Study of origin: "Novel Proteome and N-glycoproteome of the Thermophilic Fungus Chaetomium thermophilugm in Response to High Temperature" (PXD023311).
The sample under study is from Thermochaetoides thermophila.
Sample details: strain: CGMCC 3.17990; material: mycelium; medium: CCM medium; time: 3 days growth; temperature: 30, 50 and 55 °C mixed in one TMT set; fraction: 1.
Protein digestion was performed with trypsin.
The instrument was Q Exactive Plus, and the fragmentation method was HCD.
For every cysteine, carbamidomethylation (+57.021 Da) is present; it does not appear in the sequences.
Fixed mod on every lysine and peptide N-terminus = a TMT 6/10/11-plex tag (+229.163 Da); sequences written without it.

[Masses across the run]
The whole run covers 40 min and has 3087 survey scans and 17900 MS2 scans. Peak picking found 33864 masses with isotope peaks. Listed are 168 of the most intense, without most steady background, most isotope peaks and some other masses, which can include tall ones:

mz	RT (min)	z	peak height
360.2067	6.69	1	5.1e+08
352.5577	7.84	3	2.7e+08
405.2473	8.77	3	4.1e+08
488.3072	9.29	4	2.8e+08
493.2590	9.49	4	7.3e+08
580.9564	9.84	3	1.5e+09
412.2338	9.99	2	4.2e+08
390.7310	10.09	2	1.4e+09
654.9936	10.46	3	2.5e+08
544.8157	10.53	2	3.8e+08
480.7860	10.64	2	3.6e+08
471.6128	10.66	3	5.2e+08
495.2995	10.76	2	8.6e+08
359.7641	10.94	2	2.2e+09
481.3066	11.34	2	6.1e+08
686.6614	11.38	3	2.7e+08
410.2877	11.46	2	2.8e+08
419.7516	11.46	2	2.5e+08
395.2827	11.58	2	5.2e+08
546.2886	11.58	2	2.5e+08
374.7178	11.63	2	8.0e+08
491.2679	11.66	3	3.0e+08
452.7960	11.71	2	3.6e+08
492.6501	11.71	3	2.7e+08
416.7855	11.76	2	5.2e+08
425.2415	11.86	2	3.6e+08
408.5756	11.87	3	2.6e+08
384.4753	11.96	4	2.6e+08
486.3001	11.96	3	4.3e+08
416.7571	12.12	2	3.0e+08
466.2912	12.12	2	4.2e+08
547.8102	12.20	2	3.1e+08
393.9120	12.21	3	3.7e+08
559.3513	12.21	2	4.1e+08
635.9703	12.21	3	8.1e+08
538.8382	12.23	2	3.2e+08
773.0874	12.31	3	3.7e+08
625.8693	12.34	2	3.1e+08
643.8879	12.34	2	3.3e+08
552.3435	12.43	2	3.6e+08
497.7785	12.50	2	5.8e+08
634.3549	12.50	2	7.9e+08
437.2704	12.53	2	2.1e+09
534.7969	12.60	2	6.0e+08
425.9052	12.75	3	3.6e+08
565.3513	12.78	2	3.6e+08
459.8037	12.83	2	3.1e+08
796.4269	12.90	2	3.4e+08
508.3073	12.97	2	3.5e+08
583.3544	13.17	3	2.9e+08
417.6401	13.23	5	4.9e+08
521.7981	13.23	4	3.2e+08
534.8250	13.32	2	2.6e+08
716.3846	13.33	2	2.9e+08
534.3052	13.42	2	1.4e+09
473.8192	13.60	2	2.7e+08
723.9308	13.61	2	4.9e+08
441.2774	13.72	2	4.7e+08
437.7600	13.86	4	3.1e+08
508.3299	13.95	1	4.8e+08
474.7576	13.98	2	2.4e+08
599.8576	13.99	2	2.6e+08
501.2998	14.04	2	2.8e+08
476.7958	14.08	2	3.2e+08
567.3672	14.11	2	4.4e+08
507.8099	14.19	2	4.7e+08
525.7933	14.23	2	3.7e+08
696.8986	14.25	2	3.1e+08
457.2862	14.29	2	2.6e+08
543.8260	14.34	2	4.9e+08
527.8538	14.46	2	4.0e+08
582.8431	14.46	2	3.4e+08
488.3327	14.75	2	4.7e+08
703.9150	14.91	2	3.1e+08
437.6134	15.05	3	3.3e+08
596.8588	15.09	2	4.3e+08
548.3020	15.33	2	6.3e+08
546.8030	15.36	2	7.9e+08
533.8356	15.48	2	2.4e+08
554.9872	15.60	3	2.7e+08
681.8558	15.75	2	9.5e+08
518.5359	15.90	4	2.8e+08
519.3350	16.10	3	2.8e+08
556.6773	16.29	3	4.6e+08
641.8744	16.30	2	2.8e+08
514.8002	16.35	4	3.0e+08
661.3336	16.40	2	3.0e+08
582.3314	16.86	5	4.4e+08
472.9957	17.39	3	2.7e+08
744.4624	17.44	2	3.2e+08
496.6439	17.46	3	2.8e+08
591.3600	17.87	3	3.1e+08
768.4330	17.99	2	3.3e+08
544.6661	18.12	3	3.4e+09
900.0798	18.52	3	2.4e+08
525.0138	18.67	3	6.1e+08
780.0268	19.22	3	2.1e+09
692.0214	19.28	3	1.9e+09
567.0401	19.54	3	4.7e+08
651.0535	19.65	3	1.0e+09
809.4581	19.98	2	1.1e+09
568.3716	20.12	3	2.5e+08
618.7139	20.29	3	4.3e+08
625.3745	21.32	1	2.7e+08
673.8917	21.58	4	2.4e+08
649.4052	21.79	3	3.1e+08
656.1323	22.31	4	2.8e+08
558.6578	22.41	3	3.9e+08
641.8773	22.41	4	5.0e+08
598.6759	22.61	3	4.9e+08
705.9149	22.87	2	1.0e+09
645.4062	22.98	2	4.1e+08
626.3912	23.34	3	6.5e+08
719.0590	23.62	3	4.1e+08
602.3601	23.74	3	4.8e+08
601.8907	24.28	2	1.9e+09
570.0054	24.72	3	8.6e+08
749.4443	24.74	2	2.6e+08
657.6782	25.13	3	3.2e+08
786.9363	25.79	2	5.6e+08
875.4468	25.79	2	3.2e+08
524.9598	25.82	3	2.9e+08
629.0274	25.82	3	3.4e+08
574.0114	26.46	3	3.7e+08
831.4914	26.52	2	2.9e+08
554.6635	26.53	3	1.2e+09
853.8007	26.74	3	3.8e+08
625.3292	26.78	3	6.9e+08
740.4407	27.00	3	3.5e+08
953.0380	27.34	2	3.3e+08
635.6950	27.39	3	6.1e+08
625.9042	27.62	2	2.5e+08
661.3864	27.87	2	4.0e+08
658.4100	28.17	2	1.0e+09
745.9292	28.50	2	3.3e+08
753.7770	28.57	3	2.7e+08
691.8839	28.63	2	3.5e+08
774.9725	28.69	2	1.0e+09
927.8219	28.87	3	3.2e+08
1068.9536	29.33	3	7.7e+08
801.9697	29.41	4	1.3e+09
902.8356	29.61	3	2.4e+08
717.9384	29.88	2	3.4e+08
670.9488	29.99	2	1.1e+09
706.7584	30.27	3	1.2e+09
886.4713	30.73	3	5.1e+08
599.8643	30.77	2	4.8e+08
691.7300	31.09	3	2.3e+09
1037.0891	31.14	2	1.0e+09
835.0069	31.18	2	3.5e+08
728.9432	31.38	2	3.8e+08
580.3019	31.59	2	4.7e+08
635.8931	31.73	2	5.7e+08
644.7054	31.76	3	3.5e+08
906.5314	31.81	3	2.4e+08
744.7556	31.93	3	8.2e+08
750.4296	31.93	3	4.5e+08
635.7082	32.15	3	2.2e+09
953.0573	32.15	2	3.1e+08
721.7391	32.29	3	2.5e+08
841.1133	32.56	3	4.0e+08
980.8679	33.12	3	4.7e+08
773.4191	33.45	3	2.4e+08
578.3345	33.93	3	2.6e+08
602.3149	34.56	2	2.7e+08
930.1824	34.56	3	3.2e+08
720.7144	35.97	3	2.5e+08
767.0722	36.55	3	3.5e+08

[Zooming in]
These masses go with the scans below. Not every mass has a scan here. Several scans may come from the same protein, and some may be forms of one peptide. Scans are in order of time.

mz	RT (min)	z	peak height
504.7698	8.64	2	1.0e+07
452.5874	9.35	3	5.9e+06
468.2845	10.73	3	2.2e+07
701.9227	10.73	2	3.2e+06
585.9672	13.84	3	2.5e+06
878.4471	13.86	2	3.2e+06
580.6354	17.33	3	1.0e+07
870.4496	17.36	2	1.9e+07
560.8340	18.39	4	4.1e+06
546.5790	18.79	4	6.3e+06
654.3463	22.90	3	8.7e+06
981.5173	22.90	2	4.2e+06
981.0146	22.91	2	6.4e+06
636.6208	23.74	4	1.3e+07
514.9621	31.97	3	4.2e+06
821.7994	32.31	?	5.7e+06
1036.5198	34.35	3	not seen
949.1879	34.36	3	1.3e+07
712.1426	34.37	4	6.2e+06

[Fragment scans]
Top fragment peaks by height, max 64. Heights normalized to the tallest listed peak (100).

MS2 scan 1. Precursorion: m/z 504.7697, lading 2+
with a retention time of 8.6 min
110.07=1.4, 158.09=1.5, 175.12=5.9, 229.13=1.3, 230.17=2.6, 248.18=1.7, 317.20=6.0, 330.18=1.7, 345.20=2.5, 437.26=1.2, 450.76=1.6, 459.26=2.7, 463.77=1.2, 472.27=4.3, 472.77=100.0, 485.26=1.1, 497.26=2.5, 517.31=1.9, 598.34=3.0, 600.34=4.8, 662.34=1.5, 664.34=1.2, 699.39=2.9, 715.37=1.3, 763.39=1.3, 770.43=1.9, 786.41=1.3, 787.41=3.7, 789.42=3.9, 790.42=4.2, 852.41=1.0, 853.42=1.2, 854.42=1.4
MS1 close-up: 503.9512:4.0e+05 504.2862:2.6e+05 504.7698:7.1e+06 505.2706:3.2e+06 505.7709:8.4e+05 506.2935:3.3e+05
Fragment ions:
- 175.12: y1
- 517.31: y5
- 664.34: y6
- 345.20: b1
- 662.34: b4
- 763.39: b5
- 158.09: y1-NH3
- 229.13: y2-NH3
- 330.18: y3-NH3
- 600.34: y6-CH4SO
- 485.26: b3-CH4SO
- 598.34: b4-CH4SO
- 699.39: b5-CH4SO
- 770.43: b6-CH4SO
- 317.20: a1
- 472.77: prec-CH4SO²⁺
- 230.17: whole tag
First choice: DM[+15.9949]GITAR (90%)
Source protein: Isocitrate lyase (CTHT_0010800, G0S0P9, Chaetomium thermophilum)

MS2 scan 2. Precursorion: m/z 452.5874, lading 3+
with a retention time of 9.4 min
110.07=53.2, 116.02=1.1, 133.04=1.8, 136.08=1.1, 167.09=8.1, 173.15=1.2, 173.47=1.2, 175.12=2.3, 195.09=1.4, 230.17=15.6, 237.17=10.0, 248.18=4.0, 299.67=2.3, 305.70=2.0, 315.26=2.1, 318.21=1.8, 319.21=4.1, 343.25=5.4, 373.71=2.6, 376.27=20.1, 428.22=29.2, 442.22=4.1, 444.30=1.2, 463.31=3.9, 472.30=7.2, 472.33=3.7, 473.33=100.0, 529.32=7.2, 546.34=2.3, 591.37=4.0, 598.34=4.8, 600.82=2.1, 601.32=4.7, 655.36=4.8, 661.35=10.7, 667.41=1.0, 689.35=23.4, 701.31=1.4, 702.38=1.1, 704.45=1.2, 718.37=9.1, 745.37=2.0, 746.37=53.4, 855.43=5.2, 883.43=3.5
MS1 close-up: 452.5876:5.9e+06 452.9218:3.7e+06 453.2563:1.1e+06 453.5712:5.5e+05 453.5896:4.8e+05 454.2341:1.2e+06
Fragment ions:
- 376.27: y1
- 473.33: y2
- 237.17: y2²⁺
- 305.70: y3²⁺
- 667.41: y4
- 343.25: b1
- 472.30: b2
- 529.32: b3
- 689.35: b4
- 746.37: b5
- 883.43: b6
- 442.22: b6²⁺
- 315.26: a1
- 444.30: a2
- 661.35: a4
- 718.37: a5
- 855.43: a6
- 167.09: int. GH-CO
- 195.09: int. GH
- 110.07: imm H
- 133.04: imm C(cam)
- 230.17: whole tag
First choice: LEGCGHPK (99%)
Source protein: Uncharacterized protein (CTHT_0011320, G0S0V0, Chaetomium thermophilum)

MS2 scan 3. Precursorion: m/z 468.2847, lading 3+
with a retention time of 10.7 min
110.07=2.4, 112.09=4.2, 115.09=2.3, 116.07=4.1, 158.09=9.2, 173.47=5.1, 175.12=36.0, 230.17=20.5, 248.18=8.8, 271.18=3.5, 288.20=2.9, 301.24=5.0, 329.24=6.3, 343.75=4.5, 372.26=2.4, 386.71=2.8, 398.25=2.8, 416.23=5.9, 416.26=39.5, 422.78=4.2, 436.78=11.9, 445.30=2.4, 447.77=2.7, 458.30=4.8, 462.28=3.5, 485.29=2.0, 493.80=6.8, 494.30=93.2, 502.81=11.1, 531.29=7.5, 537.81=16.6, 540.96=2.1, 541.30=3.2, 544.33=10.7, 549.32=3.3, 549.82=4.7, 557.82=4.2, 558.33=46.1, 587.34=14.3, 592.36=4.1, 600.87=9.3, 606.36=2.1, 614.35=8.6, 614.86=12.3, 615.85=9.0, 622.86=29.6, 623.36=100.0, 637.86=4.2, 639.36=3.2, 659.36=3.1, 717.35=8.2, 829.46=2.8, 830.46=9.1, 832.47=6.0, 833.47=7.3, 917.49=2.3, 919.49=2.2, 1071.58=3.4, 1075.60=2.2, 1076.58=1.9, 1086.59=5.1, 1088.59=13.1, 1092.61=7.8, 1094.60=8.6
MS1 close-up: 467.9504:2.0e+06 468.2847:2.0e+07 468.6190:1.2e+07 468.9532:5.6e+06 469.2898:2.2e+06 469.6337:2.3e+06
Fragment ions:
- 175.12: y1
- 288.20: y2
- 416.26: y3
- 531.29: y4
- 717.35: y6
- 537.81: y7²⁺
- 329.24: b1
- 343.75: b2²⁺
- 372.26: b3²⁺
- 436.78: b4²⁺
- 494.30: b5²⁺
- 558.33: b6²⁺
- 614.86: b7²⁺
- 158.09: y1-NH3
- 271.18: y2-NH3
- 398.25: y3-H2O
- 485.29: b5-H2O²⁺
- 549.32: b6-H2O²⁺
- 549.82: b6-NH3²⁺
- 606.36: b7-NH3²⁺
- 301.24: a1
- 462.28: prec-H2O³⁺
- 544.33: int. KGE
- 659.36: int. KGED
- 112.09: imm R-NH3
- 230.17: whole tag
First choice: VKGEDQLR (99%)
Source protein: UDP-glucose-glycoprotein glucosyltransferase-like protein (CTHT_0048990, G0SB58, Chaetomium thermophilum)

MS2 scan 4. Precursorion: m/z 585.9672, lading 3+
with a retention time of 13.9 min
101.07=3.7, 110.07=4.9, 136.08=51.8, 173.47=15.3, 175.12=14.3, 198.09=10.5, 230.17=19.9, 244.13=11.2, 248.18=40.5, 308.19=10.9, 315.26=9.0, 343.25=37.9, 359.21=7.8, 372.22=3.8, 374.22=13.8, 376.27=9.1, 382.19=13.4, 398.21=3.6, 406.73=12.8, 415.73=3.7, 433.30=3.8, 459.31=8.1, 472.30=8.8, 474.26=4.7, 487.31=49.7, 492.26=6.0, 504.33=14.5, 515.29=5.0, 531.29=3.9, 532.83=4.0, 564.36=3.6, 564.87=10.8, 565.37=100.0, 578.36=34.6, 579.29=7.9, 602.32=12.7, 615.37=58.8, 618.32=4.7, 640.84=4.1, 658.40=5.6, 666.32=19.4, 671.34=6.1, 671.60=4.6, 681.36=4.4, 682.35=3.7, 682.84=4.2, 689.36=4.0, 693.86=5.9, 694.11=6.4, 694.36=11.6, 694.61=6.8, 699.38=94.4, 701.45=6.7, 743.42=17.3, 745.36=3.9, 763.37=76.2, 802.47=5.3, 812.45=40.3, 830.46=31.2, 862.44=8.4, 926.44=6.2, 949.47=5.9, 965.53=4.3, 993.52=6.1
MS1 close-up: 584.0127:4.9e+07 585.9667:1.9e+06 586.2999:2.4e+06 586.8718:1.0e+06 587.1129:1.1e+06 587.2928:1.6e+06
Fragment ions:
- 175.12: y1
- 492.26: y4
- 579.29: y5
- 666.32: y6
- 763.37: y7
- 382.19: y7²⁺
- 926.44: y8
- 374.22: b2
- 487.31: b3
- 615.37: b4
- 743.42: b5
- 830.46: b6
- 993.52: b7
- 515.29: y5-CH4SO
- 602.32: y6-CH4SO
- 699.38: y7-CH4SO
- 745.36: y7-H2O
- 862.44: y8-CH4SO
- 949.47: y9-CH4SO
- 812.45: b6-H2O
- 459.31: a3
- 965.53: a7
- 101.07: imm Q
- 136.08: imm Y
- 230.17: whole tag
First choice: GSLQQSYPSSVM[+15.9949]AR (99%)
Source protein: Isocitrate lyase (CTHT_0010800, G0S0P9, Chaetomium thermophilum)

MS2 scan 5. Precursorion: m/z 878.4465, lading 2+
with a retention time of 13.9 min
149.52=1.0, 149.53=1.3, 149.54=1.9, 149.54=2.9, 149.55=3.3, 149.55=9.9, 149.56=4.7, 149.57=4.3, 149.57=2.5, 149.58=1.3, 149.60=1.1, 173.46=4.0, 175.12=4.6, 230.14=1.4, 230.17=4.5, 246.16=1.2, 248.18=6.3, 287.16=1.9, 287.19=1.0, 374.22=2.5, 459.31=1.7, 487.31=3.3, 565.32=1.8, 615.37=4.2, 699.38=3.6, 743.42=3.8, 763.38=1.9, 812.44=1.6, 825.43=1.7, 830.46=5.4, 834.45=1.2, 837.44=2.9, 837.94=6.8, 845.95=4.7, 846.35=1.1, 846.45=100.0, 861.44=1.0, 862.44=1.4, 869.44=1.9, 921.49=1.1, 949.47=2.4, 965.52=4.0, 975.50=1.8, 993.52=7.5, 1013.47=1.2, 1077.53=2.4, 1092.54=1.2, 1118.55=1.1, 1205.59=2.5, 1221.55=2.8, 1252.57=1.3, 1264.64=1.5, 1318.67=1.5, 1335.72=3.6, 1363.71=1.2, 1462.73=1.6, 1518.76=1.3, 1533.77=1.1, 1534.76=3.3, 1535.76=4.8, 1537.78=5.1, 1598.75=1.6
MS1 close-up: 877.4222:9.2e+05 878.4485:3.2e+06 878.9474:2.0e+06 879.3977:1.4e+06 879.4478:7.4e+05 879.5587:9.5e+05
The same neutral mass as scan 4, in a different charge state and at about the same time. Shared peaks include scan 4's b2, b3, b4, b5, b6, b7, y1 and y7.
Fragment ions:
- 175.12: y1
- 246.16: y2
- 763.38: y7
- 1013.47: y9
- 287.19: b1
- 374.22: b2
- 487.31: b3
- 615.37: b4
- 743.42: b5
- 830.46: b6
- 993.52: b7
- 1264.64: b10
- 1363.71: b11
- 699.38: y7-CH4SO
- 862.44: y8-CH4SO
- 949.47: y9-CH4SO
- 1077.53: y10-CH4SO
- 1205.59: y11-CH4SO
- 1318.67: y12-CH4SO
- 812.44: b6-H2O
- 975.50: b7-H2O
- 459.31: a3
- 965.52: a7
- 1335.72: a11
- 846.45: prec-CH4SO²⁺
- 869.44: prec-H2O²⁺
- 230.17: whole tag
First choice: GSLQQSYPSSVM[+15.9949]AR (99%)
Source protein: Isocitrate lyase (CTHT_0010800, G0S0P9, Chaetomium thermophilum)

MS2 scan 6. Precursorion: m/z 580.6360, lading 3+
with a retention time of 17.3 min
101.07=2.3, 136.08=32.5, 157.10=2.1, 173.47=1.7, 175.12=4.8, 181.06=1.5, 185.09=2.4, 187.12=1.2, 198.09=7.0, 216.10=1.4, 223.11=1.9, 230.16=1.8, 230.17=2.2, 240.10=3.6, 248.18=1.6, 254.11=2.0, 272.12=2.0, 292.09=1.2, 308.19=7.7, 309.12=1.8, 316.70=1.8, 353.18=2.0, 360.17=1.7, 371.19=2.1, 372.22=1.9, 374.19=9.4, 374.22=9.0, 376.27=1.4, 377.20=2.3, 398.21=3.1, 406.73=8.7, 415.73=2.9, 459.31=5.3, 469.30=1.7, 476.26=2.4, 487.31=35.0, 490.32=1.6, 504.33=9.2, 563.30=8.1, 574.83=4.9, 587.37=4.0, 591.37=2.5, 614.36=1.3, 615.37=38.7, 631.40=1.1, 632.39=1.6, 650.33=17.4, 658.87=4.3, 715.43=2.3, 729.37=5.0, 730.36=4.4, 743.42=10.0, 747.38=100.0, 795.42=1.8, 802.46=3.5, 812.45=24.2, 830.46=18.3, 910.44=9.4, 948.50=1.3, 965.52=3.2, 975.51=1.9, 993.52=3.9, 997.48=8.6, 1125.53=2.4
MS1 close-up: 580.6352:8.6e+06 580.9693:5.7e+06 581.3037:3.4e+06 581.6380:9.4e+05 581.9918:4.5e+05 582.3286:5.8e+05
Against scan 5, this peptide measures about 15.99 Da lighter. Shared peaks include that scan's b2, b3, b4, b5, b6, b7 and y1. Shifted by that mass: scan 5's y7 to 747.38, y9 to 997.48.
Fragment ions:
- 175.12: y1
- 377.20: y3
- 476.26: y4
- 563.30: y5
- 650.33: y6
- 747.38: y7
- 374.19: y7²⁺
- 910.44: y8
- 997.48: y9
- 1125.53: y10
- 374.22: b2
- 487.31: b3
- 615.37: b4
- 743.42: b5
- 830.46: b6
- 993.52: b7
- 360.17: y3-NH3
- 729.37: y7-H2O
- 730.36: y7-NH3
- 469.30: b3-H2O
- 812.45: b6-H2O
- 975.51: b7-H2O
- 459.31: a3
- 587.37: a4
- 715.43: a5
- 802.46: a6
- 965.52: a7
- 157.10: int. PS-CO
- 185.09: int. PS
- 198.09: int. QS-H2O
- 216.10: int. QS
- 254.11: int. PSS-H2O
- 272.12: int. PSS
- 371.19: int. PSSV
- 101.07: imm Q
- 136.08: imm Y
- 230.17: whole tag
First choice: GSLQQSYPSSVMAR (99%)
Source protein: Isocitrate lyase (CTHT_0010800, G0S0P9, Chaetomium thermophilum)

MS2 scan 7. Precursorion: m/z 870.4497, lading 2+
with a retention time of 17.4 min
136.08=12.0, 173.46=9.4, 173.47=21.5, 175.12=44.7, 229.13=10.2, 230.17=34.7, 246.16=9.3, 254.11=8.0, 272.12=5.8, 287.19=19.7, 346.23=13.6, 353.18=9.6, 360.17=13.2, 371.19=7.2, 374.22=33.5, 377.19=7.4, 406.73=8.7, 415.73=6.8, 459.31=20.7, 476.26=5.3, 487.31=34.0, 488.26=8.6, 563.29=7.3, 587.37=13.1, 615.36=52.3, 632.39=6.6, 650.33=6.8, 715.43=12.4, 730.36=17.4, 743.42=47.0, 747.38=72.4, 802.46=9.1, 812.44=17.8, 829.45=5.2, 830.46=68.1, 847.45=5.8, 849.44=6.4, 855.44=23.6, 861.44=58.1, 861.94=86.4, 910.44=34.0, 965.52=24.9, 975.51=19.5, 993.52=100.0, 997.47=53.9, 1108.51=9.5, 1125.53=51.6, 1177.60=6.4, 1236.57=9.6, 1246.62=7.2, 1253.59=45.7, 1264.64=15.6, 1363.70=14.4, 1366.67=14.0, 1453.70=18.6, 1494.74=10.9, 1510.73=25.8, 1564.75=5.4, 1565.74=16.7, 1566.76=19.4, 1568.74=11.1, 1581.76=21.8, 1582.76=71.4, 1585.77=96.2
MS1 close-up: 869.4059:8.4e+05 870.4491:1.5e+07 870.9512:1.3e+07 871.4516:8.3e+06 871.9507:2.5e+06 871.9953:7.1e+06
Same neutral mass as scan 6, in a different charge state and at about the same time. The peaks in common include scan 6's y3, y4, y5, y6, y7, y8, y9 and y10.
Fragment ions:
- 175.12: y1
- 246.16: y2
- 377.19: y3
- 476.26: y4
- 563.29: y5
- 650.33: y6
- 747.38: y7
- 910.44: y8
- 997.47: y9
- 1125.53: y10
- 1253.59: y11
- 1366.67: y12
- 1453.70: y13
- 287.19: b1
- 374.22: b2
- 487.31: b3
- 615.36: b4
- 743.42: b5
- 830.46: b6
- 993.52: b7
- 1177.60: b9
- 1264.64: b10
- 1363.70: b11
- 1494.74: b12
- 229.13: y2-NH3
- 360.17: y3-NH3
- 730.36: y7-NH3
- 1108.51: y10-NH3
- 1236.57: y11-NH3
- 812.44: b6-H2O
- 975.51: b7-H2O
- 1246.62: b10-H2O
- 346.23: a2
- 459.31: a3
- 587.37: a4
- 715.43: a5
- 802.46: a6
- 965.52: a7
- 861.44: prec-H2O²⁺
- 861.94: prec-NH3²⁺
- 254.11: int. PSS-H2O
- 272.12: int. PSS
- 371.19: int. PSSV
- 136.08: imm Y
- 230.17: whole tag
First choice: GSLQQSYPSSVMAR (99%)
Source protein: Isocitrate lyase (CTHT_0010800, G0S0P9, Chaetomium thermophilum)

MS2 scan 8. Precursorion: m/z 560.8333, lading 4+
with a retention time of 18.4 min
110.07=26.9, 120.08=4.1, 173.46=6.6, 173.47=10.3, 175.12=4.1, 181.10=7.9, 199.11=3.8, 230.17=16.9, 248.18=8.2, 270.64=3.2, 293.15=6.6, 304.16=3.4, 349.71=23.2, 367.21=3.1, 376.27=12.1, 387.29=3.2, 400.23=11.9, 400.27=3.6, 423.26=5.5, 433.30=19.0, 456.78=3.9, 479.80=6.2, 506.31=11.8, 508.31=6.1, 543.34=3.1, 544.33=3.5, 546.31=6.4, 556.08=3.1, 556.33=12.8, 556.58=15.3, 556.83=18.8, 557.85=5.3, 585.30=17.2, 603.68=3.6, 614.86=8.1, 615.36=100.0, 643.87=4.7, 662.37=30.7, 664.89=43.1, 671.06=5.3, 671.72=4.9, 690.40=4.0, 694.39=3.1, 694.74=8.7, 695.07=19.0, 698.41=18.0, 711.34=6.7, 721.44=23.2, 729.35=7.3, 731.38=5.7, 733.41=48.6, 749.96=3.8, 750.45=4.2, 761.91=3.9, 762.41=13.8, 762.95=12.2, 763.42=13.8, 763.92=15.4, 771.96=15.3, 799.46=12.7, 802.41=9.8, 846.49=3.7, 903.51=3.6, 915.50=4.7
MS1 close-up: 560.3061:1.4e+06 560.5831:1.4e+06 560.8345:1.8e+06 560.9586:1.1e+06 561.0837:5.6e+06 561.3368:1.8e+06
Fragment ions: none made
First choice: no reliable match

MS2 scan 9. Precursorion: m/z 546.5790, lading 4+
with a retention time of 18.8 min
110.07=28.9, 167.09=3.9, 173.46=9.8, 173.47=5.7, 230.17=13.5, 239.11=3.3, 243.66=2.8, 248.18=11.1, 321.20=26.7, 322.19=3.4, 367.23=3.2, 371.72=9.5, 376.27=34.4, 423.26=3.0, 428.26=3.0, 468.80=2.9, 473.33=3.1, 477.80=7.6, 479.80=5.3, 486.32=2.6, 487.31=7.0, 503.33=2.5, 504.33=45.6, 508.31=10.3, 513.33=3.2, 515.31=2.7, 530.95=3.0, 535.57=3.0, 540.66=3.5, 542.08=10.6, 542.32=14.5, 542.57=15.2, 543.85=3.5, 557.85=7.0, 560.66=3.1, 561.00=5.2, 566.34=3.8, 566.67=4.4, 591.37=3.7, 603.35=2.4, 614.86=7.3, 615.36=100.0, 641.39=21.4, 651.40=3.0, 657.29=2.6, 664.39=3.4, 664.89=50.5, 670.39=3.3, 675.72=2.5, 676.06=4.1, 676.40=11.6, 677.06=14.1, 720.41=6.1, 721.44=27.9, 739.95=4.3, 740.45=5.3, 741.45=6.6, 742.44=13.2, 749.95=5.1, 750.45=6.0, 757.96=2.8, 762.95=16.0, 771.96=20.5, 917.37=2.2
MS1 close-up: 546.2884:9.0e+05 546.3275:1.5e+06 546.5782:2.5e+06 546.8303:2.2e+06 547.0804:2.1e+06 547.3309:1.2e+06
Fragment ions:
- 376.27: y1
- 504.33: y2
- 641.39: y3
- 321.20: y3²⁺
- 742.44: y4
- 371.72: y4²⁺
- 428.26: y5²⁺
- 477.80: y6²⁺
- 423.26: b3²⁺
- 479.80: b4²⁺
- 508.31: b5²⁺
- 557.85: b6²⁺
- 615.36: b7²⁺
- 664.89: b8²⁺
- 721.44: b9²⁺
- 771.96: b10²⁺
- 560.66: b11³⁺
- 603.35: b12³⁺
- 486.32: y2-H2O
- 487.31: y2-NH3
- 468.80: y6-H2O²⁺
- 762.95: b10-H2O²⁺
- 542.08: prec-H2O⁴⁺
- 542.32: prec-NH3⁴⁺
- 239.11: int. TH
- 110.07: imm H
- 230.17: whole tag
- 542.57: prec-NH3⁴⁺ isotope
- 561.00: b11³⁺ isotope
First choice: EKELGVDVLTHQK (99%)
Source protein: Isocitrate lyase (CTHT_0010800, G0S0P9, Chaetomium thermophilum)
Apparently also in the isolation window: TFLEMESHEER (3+), giving b3 591.37, y5 657.29, b4 720.41, y7 917.37

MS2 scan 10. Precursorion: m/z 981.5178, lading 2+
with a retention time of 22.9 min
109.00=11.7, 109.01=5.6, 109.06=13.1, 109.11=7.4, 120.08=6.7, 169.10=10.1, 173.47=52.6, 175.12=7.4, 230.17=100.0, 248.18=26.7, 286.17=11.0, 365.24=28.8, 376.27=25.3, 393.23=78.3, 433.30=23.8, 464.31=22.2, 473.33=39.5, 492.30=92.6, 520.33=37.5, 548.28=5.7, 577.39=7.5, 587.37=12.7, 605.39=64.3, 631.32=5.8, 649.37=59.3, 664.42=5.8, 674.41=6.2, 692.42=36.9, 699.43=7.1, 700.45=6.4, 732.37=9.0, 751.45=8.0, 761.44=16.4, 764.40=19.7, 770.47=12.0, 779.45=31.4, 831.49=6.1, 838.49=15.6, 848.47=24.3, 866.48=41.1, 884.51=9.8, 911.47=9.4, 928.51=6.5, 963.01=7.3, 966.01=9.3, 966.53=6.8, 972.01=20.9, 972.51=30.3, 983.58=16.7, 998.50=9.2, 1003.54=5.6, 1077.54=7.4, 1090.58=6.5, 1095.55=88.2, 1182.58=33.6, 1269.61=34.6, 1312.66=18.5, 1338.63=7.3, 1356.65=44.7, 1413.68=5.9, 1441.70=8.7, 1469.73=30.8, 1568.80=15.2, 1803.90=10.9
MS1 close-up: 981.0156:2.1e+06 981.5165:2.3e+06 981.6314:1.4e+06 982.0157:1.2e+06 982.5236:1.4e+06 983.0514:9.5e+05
Fragment ions:
- 376.27: y1
- 433.30: y2
- 520.33: y3
- 649.37: y4
- 764.40: y5
- 911.47: y6
- 998.50: y7
- 1095.55: y8
- 548.28: y8²⁺
- 1182.58: y9
- 1269.61: y10
- 1356.65: y11
- 1469.73: y12
- 1568.80: y13
- 393.23: b1
- 492.30: b2
- 605.39: b3
- 692.42: b4
- 779.45: b5
- 866.48: b6
- 1312.66: b10
- 1441.70: b11
- 1077.54: y8-H2O
- 1338.63: y11-H2O
- 587.37: b3-H2O
- 674.41: b4-H2O
- 761.44: b5-H2O
- 848.47: b6-H2O
- 365.24: a1
- 464.31: a2
- 577.39: a3
- 664.42: a4
- 751.45: a5
- 838.49: a6
- 972.01: prec-H2O²⁺
- 120.08: imm F
- 230.17: whole tag
- 972.51: prec-H2O²⁺ isotope
First choice: YVLSSSPSFDESGK at M+1 (99%)
Source protein: UDP-glucose-glycoprotein glucosyltransferase-like protein (CTHT_0048990, G0SB58, Chaetomium thermophilum)

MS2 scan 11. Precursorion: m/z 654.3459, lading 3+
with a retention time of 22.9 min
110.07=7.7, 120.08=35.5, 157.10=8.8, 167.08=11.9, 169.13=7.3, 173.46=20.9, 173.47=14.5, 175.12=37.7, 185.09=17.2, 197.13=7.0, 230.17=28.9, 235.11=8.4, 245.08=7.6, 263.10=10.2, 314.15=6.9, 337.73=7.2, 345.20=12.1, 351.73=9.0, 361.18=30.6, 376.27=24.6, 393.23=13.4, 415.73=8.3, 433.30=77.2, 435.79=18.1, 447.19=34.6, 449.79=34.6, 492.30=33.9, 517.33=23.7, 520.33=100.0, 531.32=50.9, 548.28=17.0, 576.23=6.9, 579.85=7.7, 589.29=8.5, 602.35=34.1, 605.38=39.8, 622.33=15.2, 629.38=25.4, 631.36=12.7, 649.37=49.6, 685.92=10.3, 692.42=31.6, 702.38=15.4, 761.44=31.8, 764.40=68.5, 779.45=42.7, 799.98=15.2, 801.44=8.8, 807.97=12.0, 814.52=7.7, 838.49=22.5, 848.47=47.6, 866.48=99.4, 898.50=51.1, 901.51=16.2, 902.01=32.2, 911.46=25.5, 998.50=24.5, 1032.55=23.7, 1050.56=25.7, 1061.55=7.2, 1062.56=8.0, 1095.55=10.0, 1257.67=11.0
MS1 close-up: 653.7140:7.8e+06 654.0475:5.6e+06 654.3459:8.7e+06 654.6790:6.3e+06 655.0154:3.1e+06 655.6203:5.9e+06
Fragment ions:
- 376.27: y1
- 433.30: y2
- 520.33: y3
- 649.37: y4
- 764.40: y5
- 911.46: y6
- 998.50: y7
- 1095.55: y8
- 548.28: y8²⁺
- 393.23: b1
- 492.30: b2
- 605.38: b3
- 692.42: b4
- 779.45: b5
- 866.48: b6
- 1050.56: b8
- 631.36: y4-H2O
- 761.44: b5-H2O
- 848.47: b6-H2O
- 1032.55: b8-H2O
- 838.49: a6
- 157.10: int. SP-CO
- 167.08: int. SP-H2O
- 185.09: int. SP
- 235.11: int. SF
- 245.08: int. DE
- 263.10: int. FD
- 447.19: int. PSFD
- 576.23: int. PSFDE
- 120.08: imm F
- 230.17: whole tag
First choice: YVLSSSPSFDESGK (99%)
Source protein: UDP-glucose-glycoprotein glucosyltransferase-like protein (CTHT_0048990, G0SB58, Chaetomium thermophilum)
Apparently also in the isolation window: DKPVYPVILDADR (3+), giving y1 175.12, y3 361.18, y5 589.29, y6 702.38, y7 801.44, y8 898.50

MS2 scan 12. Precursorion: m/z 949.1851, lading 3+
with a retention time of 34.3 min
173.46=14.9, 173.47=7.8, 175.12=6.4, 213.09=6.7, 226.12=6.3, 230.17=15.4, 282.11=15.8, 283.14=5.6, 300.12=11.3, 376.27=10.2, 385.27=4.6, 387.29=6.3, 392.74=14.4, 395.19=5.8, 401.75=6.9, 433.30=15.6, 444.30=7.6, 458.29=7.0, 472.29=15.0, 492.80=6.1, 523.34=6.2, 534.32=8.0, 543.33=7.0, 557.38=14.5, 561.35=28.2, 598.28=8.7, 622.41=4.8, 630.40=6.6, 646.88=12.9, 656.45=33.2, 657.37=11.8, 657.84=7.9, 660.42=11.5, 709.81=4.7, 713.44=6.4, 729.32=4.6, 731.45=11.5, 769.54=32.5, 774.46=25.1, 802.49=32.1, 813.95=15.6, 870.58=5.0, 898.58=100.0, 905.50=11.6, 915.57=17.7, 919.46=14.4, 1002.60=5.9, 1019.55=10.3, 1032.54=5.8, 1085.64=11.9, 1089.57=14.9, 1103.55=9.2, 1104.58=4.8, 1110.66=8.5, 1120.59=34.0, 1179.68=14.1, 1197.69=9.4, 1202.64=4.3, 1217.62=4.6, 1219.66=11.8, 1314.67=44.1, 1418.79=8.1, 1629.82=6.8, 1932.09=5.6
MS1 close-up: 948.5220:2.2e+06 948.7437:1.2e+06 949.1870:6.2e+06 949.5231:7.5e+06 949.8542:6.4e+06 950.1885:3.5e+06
Fragment ions:
- 175.12: y1
- 472.29: y4
- 543.33: y5
- 657.37: y6
- 919.46: y8
- 1032.54: y9
- 1089.57: y10
- 1217.62: y11
- 1314.67: y12
- 657.84: y12²⁺
- 1629.82: y15
- 444.30: b2
- 630.40: b4
- 731.45: b5
- 802.49: b6
- 915.57: b7
- 1002.60: b8
- 1418.79: b12
- 713.44: b5-H2O
- 1085.64: b9-H2O
- 283.14: int. PQG
- 230.17: whole tag
First choice: LTSVTALSTISDLPQGIFDNAPTVR (99%)
Source protein: UDP-glucose-glycoprotein glucosyltransferase-like protein (CTHT_0048990, G0SB58, Chaetomium thermophilum)

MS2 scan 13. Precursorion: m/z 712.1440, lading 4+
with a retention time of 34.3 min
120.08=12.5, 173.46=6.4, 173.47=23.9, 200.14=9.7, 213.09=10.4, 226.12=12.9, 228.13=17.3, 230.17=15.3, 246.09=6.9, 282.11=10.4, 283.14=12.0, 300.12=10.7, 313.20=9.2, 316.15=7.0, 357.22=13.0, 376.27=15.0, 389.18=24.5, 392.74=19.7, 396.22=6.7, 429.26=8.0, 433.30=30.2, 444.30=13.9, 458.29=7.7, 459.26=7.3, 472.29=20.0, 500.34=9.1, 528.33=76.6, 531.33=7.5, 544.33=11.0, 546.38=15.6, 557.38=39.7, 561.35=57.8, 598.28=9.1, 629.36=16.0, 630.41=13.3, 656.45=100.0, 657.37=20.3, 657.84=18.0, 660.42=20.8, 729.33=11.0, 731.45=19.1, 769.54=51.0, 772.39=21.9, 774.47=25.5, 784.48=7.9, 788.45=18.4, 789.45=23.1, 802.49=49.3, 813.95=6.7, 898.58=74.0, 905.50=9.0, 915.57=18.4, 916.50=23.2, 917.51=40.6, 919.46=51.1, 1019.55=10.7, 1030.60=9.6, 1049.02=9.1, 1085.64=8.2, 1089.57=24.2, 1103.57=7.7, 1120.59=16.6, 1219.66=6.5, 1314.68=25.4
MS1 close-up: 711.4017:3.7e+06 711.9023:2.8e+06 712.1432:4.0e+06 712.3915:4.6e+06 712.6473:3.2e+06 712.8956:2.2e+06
Same neutral mass as scan 12, in a different charge state and at about the same time. Shared peaks include that scan's b6, b7, y4, y6, y8, y10, y12 and y12²⁺.
Fragment ions:
- 472.29: y4
- 657.37: y6
- 772.39: y7
- 919.46: y8
- 1089.57: y10
- 1314.68: y12
- 657.84: y12²⁺
- 444.30: b2
- 531.33: b3
- 630.41: b4
- 731.45: b5
- 802.49: b6
- 915.57: b7
- 357.22: y3-H2O
- 228.13: y4-NH3²⁺
- 784.48: b6-H2O
- 1085.64: b9-H2O
- 283.14: int. PQG
- 316.15: int. ISD
- 396.22: int. LPQG
- 120.08: imm F
- 230.17: whole tag
First choice: LTSVTALSTISDLPQGIFDNAPTVR (99%)
Source protein: UDP-glucose-glycoprotein glucosyltransferase-like protein (CTHT_0048990, G0SB58, Chaetomium thermophilum)

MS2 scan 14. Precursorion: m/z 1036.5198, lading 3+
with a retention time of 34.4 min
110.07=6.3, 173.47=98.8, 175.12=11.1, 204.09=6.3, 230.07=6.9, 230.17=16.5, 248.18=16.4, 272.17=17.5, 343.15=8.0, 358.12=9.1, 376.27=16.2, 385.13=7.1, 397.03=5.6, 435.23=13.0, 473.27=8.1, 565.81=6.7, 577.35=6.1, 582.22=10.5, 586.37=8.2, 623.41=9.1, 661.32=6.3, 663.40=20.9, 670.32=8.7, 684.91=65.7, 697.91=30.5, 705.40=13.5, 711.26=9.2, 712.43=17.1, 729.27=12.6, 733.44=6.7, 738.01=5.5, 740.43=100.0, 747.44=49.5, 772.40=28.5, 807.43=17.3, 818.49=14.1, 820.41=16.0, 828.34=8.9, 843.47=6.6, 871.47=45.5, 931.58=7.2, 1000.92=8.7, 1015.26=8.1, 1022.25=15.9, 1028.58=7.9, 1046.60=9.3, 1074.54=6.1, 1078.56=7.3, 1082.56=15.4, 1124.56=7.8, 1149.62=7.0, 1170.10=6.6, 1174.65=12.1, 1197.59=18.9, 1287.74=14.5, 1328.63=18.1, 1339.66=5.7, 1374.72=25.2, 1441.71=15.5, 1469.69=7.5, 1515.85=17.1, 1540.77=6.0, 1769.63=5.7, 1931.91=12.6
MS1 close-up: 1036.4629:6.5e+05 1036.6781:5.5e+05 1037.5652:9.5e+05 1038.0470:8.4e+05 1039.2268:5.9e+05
Fragment ions:
- 175.12: y1
- 272.17: y2
- 435.23: y3
- 807.43: y7
- 1082.56: y9
- 1197.59: y10
- 1328.63: y11
- 1441.71: y12
- 1540.77: y13
- 473.27: b2
- 740.43: b5
- 1124.56: b9
- 1339.66: b11
- 712.43: a5
- 385.13: int. PGDD
- 230.17: whole tag
First choice: GWGPIPGDDNTEVVLMDFQGTTLYPR (90%)
Source protein: UDP-glucose-glycoprotein glucosyltransferase-like protein (CTHT_0048990, G0SB58, Chaetomium thermophilum)

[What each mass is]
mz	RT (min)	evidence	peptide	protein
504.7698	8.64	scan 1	DM[+15.9949]GITAR	Isocitrate lyase (G0S0P9)
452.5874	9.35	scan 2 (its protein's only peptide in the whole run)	LEGCGHPK	Uncharacterized protein (G0S0V0) (rests on one peptide)
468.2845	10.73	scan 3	VKGEDQLR	UDP-glucose-glycoprotein glucosyltransferase-like protein (G0SB58)
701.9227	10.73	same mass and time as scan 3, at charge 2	VKGEDQLR	UDP-glucose-glycoprotein glucosyltransferase-like protein (G0SB58)
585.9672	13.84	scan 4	GSLQQSYPSSVM[+15.9949]AR	Isocitrate lyase (G0S0P9)
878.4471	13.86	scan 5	GSLQQSYPSSVM[+15.9949]AR	Isocitrate lyase (G0S0P9)
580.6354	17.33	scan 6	GSLQQSYPSSVMAR	Isocitrate lyase (G0S0P9)
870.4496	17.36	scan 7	GSLQQSYPSSVMAR	Isocitrate lyase (G0S0P9)
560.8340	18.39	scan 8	unknown	-
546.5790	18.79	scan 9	EKELGVDVLTHQK	Isocitrate lyase (G0S0P9)
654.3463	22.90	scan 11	YVLSSSPSFDESGK	UDP-glucose-glycoprotein glucosyltransferase-like protein (G0SB58)
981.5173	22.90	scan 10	YVLSSSPSFDESGK at M+1	UDP-glucose-glycoprotein glucosyltransferase-like protein (G0SB58)
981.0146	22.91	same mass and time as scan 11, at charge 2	YVLSSSPSFDESGK	UDP-glucose-glycoprotein glucosyltransferase-like protein (G0SB58)
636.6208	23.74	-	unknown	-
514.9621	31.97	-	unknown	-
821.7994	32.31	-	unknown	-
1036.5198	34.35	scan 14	GWGPIPGDDNTEVVLMDFQGTTLYPR	UDP-glucose-glycoprotein glucosyltransferase-like protein (G0SB58)
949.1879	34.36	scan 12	LTSVTALSTISDLPQGIFDNAPTVR	UDP-glucose-glycoprotein glucosyltransferase-like protein (G0SB58)
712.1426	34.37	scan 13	LTSVTALSTISDLPQGIFDNAPTVR	UDP-glucose-glycoprotein glucosyltransferase-like protein (G0SB58)

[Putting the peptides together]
- Scans 1, 4, 5, 6, 7 and 9: 3 peptides of Isocitrate lyase (CTHT_0010800, G0S0P9, Chaetomium thermophilum). These scans cover residues 70-83, 364-370 and 520-532 of its 566 residues.
- Scans 3, 10, 11, 12, 13 and 14: 4 peptides of UDP-glucose-glycoprotein glucosyltransferase-like protein (CTHT_0048990, G0SB58, Chaetomium thermophilum). These scans cover residues 161-168, 862-886, 962-975 and 1112-1137 of its 1509 residues.